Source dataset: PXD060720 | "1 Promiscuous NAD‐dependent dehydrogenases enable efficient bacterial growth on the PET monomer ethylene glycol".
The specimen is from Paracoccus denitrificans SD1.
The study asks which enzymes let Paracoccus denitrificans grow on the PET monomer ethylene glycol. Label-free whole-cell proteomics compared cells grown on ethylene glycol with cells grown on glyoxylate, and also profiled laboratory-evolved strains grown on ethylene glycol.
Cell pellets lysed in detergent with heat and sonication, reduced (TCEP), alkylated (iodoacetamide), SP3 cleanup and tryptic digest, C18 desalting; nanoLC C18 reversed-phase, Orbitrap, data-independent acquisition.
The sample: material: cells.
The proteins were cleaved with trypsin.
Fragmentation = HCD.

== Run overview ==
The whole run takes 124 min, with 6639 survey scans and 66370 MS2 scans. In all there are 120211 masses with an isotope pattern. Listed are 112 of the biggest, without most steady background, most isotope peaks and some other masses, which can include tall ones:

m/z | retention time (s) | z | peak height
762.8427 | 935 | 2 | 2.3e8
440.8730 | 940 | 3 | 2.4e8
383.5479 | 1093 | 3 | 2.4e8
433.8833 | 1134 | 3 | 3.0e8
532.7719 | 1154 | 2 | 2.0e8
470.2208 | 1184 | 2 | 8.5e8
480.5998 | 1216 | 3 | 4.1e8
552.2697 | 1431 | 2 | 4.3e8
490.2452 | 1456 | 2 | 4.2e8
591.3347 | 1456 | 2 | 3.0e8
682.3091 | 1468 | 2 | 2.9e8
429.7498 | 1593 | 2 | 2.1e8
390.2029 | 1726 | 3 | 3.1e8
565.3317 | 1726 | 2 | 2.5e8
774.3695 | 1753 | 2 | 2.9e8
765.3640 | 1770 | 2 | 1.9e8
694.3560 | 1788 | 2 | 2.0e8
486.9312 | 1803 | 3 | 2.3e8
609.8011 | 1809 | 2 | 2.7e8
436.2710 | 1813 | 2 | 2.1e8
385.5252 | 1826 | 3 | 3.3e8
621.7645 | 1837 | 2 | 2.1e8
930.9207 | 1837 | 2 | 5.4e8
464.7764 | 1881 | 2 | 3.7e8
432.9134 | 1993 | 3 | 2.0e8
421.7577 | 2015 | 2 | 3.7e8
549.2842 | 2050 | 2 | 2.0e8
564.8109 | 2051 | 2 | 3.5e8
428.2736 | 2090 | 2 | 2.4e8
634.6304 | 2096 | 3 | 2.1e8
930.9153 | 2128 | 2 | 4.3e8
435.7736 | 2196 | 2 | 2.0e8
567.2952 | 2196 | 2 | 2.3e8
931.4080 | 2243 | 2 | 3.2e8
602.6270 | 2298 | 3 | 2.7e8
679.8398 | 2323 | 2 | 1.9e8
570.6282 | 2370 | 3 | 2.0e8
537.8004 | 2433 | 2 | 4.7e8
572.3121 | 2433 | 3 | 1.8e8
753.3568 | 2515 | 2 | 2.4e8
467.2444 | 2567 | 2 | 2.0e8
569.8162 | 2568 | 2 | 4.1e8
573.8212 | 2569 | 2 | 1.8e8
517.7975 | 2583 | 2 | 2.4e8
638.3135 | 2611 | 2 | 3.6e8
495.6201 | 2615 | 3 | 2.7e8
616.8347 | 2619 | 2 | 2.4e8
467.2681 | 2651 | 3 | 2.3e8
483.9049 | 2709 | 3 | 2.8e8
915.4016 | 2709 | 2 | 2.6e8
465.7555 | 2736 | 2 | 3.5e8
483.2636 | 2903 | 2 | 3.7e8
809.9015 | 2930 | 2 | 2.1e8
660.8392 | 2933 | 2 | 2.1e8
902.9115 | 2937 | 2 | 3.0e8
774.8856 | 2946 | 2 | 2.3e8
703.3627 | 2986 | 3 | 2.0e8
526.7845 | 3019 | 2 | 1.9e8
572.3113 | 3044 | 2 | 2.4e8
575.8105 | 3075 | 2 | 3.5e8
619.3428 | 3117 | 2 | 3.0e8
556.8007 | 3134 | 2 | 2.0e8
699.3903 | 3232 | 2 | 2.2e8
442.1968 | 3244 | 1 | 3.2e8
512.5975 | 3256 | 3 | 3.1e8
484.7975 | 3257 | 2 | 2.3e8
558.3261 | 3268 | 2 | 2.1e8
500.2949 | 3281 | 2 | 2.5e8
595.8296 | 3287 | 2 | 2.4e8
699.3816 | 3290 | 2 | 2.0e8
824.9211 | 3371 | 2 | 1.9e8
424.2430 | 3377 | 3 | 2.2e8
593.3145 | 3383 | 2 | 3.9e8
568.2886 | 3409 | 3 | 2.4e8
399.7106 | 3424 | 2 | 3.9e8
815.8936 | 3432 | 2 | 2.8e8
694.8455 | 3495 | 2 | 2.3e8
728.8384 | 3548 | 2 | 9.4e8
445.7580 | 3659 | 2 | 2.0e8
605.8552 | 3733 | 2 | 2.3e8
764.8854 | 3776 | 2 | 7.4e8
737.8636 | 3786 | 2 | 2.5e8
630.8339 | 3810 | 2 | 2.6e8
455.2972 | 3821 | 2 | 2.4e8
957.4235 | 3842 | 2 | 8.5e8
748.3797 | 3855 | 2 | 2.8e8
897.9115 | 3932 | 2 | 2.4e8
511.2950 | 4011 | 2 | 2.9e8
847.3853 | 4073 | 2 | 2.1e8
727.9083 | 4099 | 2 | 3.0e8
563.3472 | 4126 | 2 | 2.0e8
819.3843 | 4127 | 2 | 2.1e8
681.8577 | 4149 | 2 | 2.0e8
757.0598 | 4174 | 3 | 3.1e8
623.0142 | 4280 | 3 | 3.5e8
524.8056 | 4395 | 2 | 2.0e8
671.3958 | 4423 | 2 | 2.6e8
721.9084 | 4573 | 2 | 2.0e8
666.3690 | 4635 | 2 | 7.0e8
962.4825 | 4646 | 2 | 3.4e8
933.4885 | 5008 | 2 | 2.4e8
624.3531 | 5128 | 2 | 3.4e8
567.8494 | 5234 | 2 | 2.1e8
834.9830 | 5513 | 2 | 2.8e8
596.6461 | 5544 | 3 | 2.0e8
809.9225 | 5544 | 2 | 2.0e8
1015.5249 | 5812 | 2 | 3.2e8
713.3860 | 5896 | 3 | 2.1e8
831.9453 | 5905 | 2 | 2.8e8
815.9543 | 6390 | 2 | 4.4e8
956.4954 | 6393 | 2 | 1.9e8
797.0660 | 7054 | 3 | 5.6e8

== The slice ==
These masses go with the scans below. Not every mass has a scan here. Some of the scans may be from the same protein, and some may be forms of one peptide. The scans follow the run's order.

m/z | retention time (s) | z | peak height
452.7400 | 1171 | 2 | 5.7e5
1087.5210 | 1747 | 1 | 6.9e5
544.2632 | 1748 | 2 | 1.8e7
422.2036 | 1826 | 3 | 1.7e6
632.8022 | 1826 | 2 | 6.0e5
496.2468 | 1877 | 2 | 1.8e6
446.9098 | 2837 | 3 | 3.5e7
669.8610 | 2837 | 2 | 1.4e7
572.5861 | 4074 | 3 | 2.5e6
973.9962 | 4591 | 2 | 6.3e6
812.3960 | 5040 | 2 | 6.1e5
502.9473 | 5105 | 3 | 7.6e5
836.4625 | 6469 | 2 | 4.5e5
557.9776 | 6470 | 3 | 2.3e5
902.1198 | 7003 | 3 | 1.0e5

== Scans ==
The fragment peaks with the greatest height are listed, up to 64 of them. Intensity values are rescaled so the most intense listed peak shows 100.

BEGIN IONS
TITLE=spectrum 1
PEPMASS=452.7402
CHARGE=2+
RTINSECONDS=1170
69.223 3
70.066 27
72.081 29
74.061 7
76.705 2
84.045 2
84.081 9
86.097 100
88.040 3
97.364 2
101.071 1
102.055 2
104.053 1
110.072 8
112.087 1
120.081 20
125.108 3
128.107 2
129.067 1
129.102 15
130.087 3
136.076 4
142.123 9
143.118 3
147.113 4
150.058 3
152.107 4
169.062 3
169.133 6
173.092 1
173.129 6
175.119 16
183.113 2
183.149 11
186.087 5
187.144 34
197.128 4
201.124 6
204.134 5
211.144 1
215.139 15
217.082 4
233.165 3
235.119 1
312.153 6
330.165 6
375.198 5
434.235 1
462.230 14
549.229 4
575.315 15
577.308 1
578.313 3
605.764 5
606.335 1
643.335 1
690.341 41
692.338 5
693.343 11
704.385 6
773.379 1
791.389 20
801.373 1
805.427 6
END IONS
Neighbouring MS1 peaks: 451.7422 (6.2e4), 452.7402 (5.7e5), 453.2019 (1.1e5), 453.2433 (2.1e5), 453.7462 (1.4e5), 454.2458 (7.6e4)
Proposed sequence: LTDLSAER
Reliability: almost certain, 99%
Source protein: Peptidase M23B (Pden_4473, A1BAJ3)
What each peak is:
y1	175.119
y3	375.198
y4	462.230
y5	575.315
y6	690.341
y7	791.389
b2	215.139
b3	330.165
y7-H2O	773.379
b2-H2O	197.128
b3-H2O	312.153
a2	187.144
internal-LS-CO	173.129
internal-LS-H2O	183.113
internal-LS	201.124
internal-TD	217.082
immonium T	74.061
immonium E-H2O	84.045
immonium L/I	86.097
immonium D	88.040
immonium E	102.055
immonium R-NH3	112.087

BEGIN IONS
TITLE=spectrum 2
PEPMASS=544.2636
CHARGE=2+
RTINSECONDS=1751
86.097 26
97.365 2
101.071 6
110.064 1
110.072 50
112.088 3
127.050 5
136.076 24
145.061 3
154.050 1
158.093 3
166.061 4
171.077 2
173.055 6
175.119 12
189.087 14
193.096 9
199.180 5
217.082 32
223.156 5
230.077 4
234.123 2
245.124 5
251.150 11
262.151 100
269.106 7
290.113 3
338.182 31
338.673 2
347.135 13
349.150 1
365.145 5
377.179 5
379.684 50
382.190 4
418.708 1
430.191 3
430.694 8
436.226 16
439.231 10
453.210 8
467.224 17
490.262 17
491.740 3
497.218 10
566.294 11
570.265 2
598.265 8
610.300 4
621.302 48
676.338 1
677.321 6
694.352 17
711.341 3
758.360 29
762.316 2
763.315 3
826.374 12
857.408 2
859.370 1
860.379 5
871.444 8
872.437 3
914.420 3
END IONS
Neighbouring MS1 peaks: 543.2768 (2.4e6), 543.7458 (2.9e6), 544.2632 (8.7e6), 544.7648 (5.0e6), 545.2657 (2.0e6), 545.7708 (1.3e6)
Proposed sequence: SELHMLDSR
Reliability: almost certain, 99%
Source protein: Single-stranded DNA-binding protein (Pden_3806, A1B8M8)
What each peak is:
y1	175.119
y2	262.151
y3	377.179
y4	490.262
y5	621.302
y6	758.360
y6(2+)	379.684
y7	871.444
y7(2+)	436.226
b2	217.082
b4	467.224
b5	598.265
b7	826.374
y1-NH3	158.093
y2-NH3	245.124
y8-H2O(2+)	491.740
a2	189.087
a4	439.231
internal-LH-CO	223.156
internal-LH	251.150
internal-HM	269.106
internal-LHM	382.190
internal-HMLD	497.218
immonium L/I	86.097
immonium H	110.072
immonium R-NH3	112.088
Another precursor seems to contribute: GDGYQIDYR/2 at m/z 543.75, with b2 173.055, b3 230.077, y2 338.182, y3 453.210, y4 566.294, y5 694.352, y6 857.408

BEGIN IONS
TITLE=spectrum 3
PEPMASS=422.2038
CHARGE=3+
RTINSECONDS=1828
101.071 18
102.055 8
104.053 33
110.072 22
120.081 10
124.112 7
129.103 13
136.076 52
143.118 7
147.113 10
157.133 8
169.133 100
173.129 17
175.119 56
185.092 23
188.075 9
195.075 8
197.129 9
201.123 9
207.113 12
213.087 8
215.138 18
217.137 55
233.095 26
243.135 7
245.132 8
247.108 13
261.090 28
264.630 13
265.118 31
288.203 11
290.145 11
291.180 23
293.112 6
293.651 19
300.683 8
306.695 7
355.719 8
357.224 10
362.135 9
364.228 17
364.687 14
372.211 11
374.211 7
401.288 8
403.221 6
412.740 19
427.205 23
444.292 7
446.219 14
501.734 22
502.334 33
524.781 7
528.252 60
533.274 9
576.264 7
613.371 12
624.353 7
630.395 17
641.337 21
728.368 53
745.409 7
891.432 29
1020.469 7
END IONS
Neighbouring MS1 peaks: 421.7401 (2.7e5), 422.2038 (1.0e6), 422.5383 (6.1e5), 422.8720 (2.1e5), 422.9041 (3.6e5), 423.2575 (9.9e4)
Proposed sequence: LMEYSITHDR
Reliability: almost certain, 99%
Source protein: Transcriptional regulator, GntR family (Pden_3072, A1B6K9)
What each peak is:
y1	175.119
y2	290.145
y3	427.205
y4	528.252
y4(2+)	264.630
y5	641.337
y6	728.368
y6(2+)	364.687
y7	891.432
y7(2+)	446.219
y8	1020.469
y9(2+)	576.264
b2	245.132
y8-H2O(2+)	501.734
a2	217.137
internal-SI-CO	173.129
internal-IT-H2O	197.129
internal-SI	201.123
internal-IT	215.138
internal-ME-CO	233.095
internal-ME	261.090
internal-EY-CO	265.118
internal-EY	293.112
immonium E	102.055
immonium M	104.053
immonium H	110.072
immonium Y	136.076

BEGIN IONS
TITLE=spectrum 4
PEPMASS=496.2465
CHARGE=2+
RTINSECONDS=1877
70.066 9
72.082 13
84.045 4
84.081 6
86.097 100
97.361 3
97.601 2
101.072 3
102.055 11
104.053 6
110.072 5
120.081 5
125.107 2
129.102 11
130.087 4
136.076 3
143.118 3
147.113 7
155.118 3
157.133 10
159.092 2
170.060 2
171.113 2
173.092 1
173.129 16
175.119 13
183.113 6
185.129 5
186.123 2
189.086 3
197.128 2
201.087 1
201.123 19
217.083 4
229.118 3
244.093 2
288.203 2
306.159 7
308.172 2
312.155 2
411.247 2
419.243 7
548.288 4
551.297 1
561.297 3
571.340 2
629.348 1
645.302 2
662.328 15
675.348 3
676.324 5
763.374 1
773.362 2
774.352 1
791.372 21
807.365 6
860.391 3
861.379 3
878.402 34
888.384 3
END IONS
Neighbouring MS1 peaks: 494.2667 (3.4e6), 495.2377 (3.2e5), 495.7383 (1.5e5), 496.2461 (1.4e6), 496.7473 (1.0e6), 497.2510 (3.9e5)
Proposed sequence: LSENELMR
Reliability: almost certain, 99%
Source protein: Transcriptional regulator, GntR family (Pden_3072, A1B6K9)
What each peak is:
y1	175.119
y2	306.159
y3	419.243
y4	548.288
y5	662.328
y6	791.372
y7	878.402
b2	201.123
y5-NH3	645.302
y6-H2O	773.362
y6-NH3	774.352
y7-H2O	860.391
y7-NH3	861.379
b2-H2O	183.113
b3-H2O	312.155
a2	173.129
internal-SE-CO	189.086
internal-SE	217.083
internal-EN	244.093
immonium E-H2O	84.045
immonium L/I	86.097
immonium E	102.055
immonium M	104.053

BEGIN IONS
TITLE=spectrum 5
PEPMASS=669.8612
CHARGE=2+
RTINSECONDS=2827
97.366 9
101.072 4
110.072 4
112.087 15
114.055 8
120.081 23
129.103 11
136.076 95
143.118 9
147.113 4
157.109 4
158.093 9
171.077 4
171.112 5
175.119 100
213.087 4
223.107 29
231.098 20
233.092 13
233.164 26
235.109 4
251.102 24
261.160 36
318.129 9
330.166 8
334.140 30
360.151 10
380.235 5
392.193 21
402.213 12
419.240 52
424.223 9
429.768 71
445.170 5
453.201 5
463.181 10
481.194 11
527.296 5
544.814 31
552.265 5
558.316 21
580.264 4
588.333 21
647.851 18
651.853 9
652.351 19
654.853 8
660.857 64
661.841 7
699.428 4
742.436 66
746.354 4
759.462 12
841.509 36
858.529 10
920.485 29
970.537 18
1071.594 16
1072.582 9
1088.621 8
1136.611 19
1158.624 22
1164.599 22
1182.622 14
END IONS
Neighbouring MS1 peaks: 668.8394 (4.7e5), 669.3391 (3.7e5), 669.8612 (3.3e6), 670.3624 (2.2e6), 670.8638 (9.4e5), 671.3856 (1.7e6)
Proposed sequence: YSTEVALRPFR
Reliability: almost certain, 99%
Source protein: Single-stranded DNA-binding protein (Pden_3806, A1B8M8)
What each peak is:
y1	175.119
y3	419.240
y6	759.462
y6(2+)	380.235
y7	858.529
y7(2+)	429.768
y9	1088.621
y9(2+)	544.814
y10(2+)	588.333
b2	251.102
b4	481.194
b5	580.264
b8	920.485
b10	1164.599
y1-H2O	157.109
y1-NH3	158.093
y3-NH3	402.213
y4-NH3	558.316
y6-NH3	742.436
y7-NH3	841.509
y9-NH3	1071.594
y10-NH3	1158.624
b2-H2O	233.092
b3-H2O	334.140
b4-H2O	463.181
a2	223.107
a4	453.201
a5	552.265
a10	1136.611
parent-H2O(2+)	660.857
internal-VA-CO	143.118
internal-VA	171.112
internal-TE-H2O	213.087
internal-TE	231.098
internal-STE	318.129
internal-TEV	330.166
immonium R-NH3	112.087
immonium F	120.081
immonium Y	136.076

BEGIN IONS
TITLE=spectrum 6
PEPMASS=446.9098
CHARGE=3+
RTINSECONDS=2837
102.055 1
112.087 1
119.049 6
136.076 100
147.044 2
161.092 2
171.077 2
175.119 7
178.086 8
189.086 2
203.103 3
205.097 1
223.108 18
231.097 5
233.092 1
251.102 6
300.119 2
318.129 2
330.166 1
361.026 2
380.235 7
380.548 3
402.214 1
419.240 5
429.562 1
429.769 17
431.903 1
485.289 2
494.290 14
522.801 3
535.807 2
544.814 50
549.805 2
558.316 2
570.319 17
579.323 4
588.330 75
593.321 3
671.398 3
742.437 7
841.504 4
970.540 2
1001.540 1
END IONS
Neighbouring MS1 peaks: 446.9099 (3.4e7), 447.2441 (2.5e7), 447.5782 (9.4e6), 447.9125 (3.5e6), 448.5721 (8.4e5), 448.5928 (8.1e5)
Same neutral mass as scan 5, in a different charge state and at about the same time. The peaks in common include scan 5's b2, y1, y3, y6(2+), y7(2+), y9(2+) and y10(2+).
Proposed sequence: YSTEVALRPFR
Reliability: almost certain, 99%
Source protein: Single-stranded DNA-binding protein (Pden_3806, A1B8M8)
What each peak is:
y1	175.119
y3	419.240
y6(2+)	380.235
y7(2+)	429.769
y8(2+)	494.290
y9(2+)	544.814
y10(2+)	588.330
b2	251.102
y3-NH3	402.214
y4-NH3	558.316
y5-NH3	671.398
y6-NH3	742.437
y7-NH3	841.504
y8-NH3	970.540
y8-H2O(2+)	485.289
y9-H2O(2+)	535.807
y10-H2O(2+)	579.323
b2-H2O	233.092
a2	223.108
internal-ST-CO	161.092
internal-ST-H2O	171.077
internal-ST	189.086
internal-TE-CO	203.103
internal-TE	231.097
internal-STE-H2O	300.119
internal-STE	318.129
internal-TEV	330.166
immonium E	102.055
immonium R-NH3	112.087
immonium Y	136.076

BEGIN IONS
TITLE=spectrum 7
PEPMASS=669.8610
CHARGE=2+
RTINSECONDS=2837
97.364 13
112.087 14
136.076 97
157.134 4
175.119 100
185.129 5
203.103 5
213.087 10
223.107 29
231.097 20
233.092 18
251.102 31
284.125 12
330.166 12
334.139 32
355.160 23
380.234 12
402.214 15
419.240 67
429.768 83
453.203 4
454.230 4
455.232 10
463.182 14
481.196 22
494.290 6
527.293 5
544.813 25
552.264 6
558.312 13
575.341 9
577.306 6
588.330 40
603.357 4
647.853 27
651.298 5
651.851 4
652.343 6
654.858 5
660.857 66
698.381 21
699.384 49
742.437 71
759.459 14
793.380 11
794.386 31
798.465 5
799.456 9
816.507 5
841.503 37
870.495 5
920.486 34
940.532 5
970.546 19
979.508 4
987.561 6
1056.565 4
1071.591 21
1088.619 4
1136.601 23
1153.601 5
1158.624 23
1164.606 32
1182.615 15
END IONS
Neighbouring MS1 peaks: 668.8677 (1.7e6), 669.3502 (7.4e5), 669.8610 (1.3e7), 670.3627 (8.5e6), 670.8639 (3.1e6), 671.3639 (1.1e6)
The same neutral mass as scan 6, in a different charge state and at about the same time. Shared peaks include that scan's b2, y1, y3, y6(2+), y7(2+), y8(2+), y9(2+) and y10(2+).
Proposed sequence: YSTEVALRPFR
Reliability: almost certain, 99%
Source protein: Single-stranded DNA-binding protein (Pden_3806, A1B8M8)
What each peak is:
y1	175.119
y3	419.240
y4	575.341
y6	759.459
y6(2+)	380.234
y7(2+)	429.768
y8(2+)	494.290
y9	1088.619
y9(2+)	544.813
y10(2+)	588.330
b2	251.102
b4	481.196
b6	651.298
b8	920.486
b10	1164.606
y3-NH3	402.214
y4-NH3	558.312
y6-NH3	742.437
y7-NH3	841.503
y8-NH3	970.546
y9-NH3	1071.591
y10-NH3	1158.624
b2-H2O	233.092
b3-H2O	334.139
b4-H2O	463.182
a2	223.107
parent-H2O(2+)	660.857
internal-AL-CO	157.134
internal-AL	185.129
internal-TE-CO	203.103
internal-TE-H2O	213.087
internal-TE	231.097
internal-TEV	330.166
immonium R-NH3	112.087
immonium Y	136.076

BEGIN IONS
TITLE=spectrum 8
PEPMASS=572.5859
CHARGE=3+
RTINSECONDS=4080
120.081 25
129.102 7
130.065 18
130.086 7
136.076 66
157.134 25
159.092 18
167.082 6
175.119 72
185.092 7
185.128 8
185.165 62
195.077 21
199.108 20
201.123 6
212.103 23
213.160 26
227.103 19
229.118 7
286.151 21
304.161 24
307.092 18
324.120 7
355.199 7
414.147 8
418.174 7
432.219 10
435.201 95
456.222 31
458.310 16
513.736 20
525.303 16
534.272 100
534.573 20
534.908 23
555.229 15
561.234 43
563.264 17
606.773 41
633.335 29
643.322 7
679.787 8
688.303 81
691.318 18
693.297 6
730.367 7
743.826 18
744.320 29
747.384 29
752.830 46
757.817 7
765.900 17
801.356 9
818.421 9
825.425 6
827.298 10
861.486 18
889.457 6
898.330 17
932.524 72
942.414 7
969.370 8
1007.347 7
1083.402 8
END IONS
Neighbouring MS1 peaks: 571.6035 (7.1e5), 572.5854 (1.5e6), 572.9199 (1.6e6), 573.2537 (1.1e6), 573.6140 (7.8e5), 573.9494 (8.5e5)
Proposed sequence: unknown

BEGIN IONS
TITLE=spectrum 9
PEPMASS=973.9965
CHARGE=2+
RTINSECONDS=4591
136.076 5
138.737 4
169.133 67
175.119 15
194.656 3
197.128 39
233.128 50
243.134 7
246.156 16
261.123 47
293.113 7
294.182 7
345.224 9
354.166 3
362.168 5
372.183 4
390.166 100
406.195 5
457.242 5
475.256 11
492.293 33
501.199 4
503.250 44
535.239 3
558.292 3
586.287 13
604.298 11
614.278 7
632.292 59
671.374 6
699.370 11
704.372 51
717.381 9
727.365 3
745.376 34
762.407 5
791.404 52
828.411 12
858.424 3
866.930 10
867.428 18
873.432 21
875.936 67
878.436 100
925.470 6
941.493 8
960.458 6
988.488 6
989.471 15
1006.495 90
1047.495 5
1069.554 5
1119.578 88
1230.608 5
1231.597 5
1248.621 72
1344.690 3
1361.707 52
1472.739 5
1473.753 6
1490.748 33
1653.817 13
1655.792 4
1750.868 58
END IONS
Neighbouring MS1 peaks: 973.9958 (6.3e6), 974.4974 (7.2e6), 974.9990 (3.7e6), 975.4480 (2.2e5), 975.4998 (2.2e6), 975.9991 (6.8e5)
Proposed sequence: no reliable match

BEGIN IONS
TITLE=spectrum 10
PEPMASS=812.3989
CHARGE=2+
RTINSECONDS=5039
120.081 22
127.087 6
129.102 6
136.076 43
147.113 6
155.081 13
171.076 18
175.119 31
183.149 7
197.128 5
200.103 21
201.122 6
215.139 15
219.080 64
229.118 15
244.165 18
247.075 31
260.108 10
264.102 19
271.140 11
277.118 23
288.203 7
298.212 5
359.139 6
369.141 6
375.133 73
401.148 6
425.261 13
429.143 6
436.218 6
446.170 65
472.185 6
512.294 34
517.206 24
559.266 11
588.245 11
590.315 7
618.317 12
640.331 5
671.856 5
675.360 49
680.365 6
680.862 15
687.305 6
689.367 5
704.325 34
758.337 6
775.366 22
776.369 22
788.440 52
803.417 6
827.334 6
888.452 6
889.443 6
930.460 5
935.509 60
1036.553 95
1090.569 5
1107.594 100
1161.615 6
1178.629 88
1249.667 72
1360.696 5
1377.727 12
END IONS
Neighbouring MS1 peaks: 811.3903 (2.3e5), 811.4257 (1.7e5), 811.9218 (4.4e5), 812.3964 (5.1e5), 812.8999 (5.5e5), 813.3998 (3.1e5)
Proposed sequence: DMQAAATFLYSHIR
Reliability: almost certain, 99%
Source protein: Transcriptional regulator, GntR family (Pden_3072, A1B6K9)
What each peak is:
y1	175.119
y2	288.203
y3	425.261
y4	512.294
y5	675.360
y6	788.440
y7	935.509
y8	1036.553
y9	1107.594
y10	1178.629
y11	1249.667
y12	1377.727
y12(2+)	689.367
b2	247.075
b3	375.133
b4	446.170
b5	517.206
b6	588.245
y9-NH3	1090.569
y10-NH3	1161.615
y12-NH3	1360.696
y12-H2O(2+)	680.365
b4-NH3	429.143
a2	219.080
internal-QA	200.103
internal-MQ	260.108
internal-QAA	271.140
immonium F	120.081
immonium Y	136.076

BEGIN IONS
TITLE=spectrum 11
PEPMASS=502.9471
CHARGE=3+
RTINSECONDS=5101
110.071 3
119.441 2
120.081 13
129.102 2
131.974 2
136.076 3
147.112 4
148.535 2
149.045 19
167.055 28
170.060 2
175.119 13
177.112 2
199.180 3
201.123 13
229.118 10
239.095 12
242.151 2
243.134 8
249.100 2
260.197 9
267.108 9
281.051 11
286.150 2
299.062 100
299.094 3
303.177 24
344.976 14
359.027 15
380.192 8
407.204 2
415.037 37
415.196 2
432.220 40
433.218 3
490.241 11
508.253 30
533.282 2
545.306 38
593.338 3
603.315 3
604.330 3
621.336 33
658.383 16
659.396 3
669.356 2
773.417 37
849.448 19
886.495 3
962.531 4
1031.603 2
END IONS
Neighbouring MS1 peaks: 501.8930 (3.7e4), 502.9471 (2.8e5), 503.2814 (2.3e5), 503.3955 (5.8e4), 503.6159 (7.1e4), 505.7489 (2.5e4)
Proposed sequence: EHLQILDLIEQR
Reliability: almost certain, 99%
Source protein: Transcriptional regulator, GntR family (Pden_3072, A1B6K9)
What each peak is:
y1	175.119
y2	303.177
y3	432.220
y4	545.306
y5	658.383
y6	773.417
y7	886.495
b2	267.108
b3	380.192
b4	508.253
b5	621.336
b7	849.448
b8	962.531
y2-NH3	286.150
y3-NH3	415.196
b2-H2O	249.100
b4-H2O	490.241
b5-H2O	603.315
a5	593.338
internal-LD-CO	201.123
internal-LD	229.118
internal-LQ	242.151
internal-IE	243.134
immonium H	110.071

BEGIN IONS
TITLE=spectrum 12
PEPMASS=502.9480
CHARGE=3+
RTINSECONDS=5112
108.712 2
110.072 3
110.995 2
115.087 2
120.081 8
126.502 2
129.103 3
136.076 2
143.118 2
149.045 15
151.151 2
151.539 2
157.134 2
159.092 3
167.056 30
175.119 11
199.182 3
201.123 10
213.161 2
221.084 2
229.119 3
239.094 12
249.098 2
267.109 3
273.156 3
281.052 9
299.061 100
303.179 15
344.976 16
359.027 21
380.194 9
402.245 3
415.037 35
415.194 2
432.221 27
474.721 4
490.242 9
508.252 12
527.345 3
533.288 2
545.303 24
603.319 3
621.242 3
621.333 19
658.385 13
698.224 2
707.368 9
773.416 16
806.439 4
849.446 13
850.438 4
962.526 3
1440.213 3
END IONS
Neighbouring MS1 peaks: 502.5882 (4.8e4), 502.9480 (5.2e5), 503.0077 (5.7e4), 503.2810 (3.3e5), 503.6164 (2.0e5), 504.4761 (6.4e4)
The same precursor as scan 11 and at about the same time. Shared peaks include that scan's b7, b8, y1, y2, y3, y4, y5 and y6.
Proposed sequence: EHLQILDLIEQR
Reliability: almost certain, 99%
Source protein: Transcriptional regulator, GntR family (Pden_3072, A1B6K9)
What each peak is:
y1	175.119
y2	303.179
y3	432.221
y4	545.303
y4(2+)	273.156
y5	658.385
y6	773.416
b2	267.109
b3	380.194
b4	508.252
b5	621.333
b7	849.446
b8	962.526
y3-NH3	415.194
b2-H2O	249.098
b4-H2O	490.242
b5-H2O	603.319
immonium H	110.072

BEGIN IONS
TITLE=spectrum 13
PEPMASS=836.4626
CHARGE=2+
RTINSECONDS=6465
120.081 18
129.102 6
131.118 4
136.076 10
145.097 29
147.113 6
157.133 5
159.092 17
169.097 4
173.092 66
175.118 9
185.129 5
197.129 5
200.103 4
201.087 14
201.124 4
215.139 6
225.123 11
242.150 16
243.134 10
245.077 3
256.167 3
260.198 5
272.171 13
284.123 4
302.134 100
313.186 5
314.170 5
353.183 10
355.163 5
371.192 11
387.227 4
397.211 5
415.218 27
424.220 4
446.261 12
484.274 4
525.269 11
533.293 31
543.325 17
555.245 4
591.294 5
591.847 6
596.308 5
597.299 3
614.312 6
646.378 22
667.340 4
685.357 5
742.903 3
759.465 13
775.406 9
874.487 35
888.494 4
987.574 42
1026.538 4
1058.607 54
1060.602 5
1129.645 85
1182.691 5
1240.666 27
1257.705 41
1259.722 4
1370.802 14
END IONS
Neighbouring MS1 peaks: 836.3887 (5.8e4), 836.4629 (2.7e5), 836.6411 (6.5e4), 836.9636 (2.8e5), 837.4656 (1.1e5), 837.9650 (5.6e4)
Proposed sequence: TAELQAALDILSGELK
Reliability: almost certain, 99%
Source protein: Peptidase M23B (Pden_4473, A1BAJ3)
What each peak is:
y1	147.113
y2	260.198
y4	446.261
y5	533.293
y6	646.378
y7	759.465
y8	874.487
y9	987.574
y10	1058.607
y11	1129.645
y12	1257.705
y13	1370.802
b2	173.092
b3	302.134
b4	415.218
b6	614.312
b7	685.357
b10	1026.538
y1-H2O	129.102
y12-NH3	1240.666
b3-H2O	284.123
b4-H2O	397.211
b5-H2O	525.269
b6-H2O	596.308
b7-H2O	667.340
a2	145.097
a4	387.227
internal-AL-CO	157.133
internal-AL	185.129
internal-QA	200.103
internal-AE	201.087
internal-LS	201.124
internal-EL-CO	215.139
internal-EL-H2O	225.123
internal-LQ	242.150
internal-EL	243.134
internal-AAL	256.167
internal-LQA	313.186
internal-AEL	314.170
internal-ELQ-H2O	353.183
internal-ELQ	371.192

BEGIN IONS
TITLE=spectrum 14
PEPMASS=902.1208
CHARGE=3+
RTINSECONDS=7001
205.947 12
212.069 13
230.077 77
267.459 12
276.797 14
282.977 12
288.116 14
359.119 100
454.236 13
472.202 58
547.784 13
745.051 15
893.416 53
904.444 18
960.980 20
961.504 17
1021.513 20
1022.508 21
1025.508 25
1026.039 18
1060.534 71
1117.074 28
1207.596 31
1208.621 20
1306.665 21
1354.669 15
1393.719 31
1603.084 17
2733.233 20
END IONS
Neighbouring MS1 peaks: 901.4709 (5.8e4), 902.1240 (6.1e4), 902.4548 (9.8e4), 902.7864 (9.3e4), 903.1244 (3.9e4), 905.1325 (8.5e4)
Proposed sequence: NDEILAQLEDAVSVSVKPLDDMFR
Reliability: highly likely, 90%
Source protein: Peptidase M23B (Pden_4473, A1BAJ3)
What each peak is:
y7	893.416
y8	1021.513
y10	1207.596
y11	1306.665
y12	1393.719
y16(2+)	904.444
y17(2+)	960.980
y19(2+)	1060.534
y20(2+)	1117.074
b2	230.077
b3	359.119
b4	472.202
b2-H2O	212.069
y8 iso1	1022.508

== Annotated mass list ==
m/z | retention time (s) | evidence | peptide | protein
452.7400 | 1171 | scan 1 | LTDLSAER | Peptidase M23B (A1BAJ3)
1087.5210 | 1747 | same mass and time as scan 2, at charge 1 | SELHMLDSR | Single-stranded DNA-binding protein (A1B8M8)
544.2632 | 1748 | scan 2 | SELHMLDSR | Single-stranded DNA-binding protein (A1B8M8)
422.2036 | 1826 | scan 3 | LMEYSITHDR | Transcriptional regulator, GntR family (A1B6K9)
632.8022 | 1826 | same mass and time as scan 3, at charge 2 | LMEYSITHDR | Transcriptional regulator, GntR family (A1B6K9)
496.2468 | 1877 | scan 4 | LSENELMR | Transcriptional regulator, GntR family (A1B6K9)
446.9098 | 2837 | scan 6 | YSTEVALRPFR | Single-stranded DNA-binding protein (A1B8M8)
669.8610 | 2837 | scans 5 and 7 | YSTEVALRPFR | Single-stranded DNA-binding protein (A1B8M8)
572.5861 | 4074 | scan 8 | no label | -
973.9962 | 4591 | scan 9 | no label | -
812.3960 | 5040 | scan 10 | DMQAAATFLYSHIR | Transcriptional regulator, GntR family (A1B6K9)
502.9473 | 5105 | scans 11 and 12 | EHLQILDLIEQR | Transcriptional regulator, GntR family (A1B6K9)
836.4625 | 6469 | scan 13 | TAELQAALDILSGELK | Peptidase M23B (A1BAJ3)
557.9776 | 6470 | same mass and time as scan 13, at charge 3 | TAELQAALDILSGELK | Peptidase M23B (A1BAJ3)
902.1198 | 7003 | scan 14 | NDEILAQLEDAVSVSVKPLDDMFR | Peptidase M23B (A1BAJ3)

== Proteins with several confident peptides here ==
- Scans 1, 13 and 14: 3 peptides of Peptidase M23B (Pden_4473, A1BAJ3). These scans cover residues 146-153, 227-242 and 276-299 of its 491 residues.
- Scans 2, 5, 6 and 7: 2 peptides of Single-stranded DNA-binding protein (Pden_3806, A1B8M8). These scans cover residues 98-117 of its 170 residues.
- Scans 3, 4, 10, 11 and 12: 4 peptides of Transcriptional regulator, GntR family (Pden_3072, A1B6K9). These scans cover residues 105-112, 236-245 and 254-279 of its 290 residues.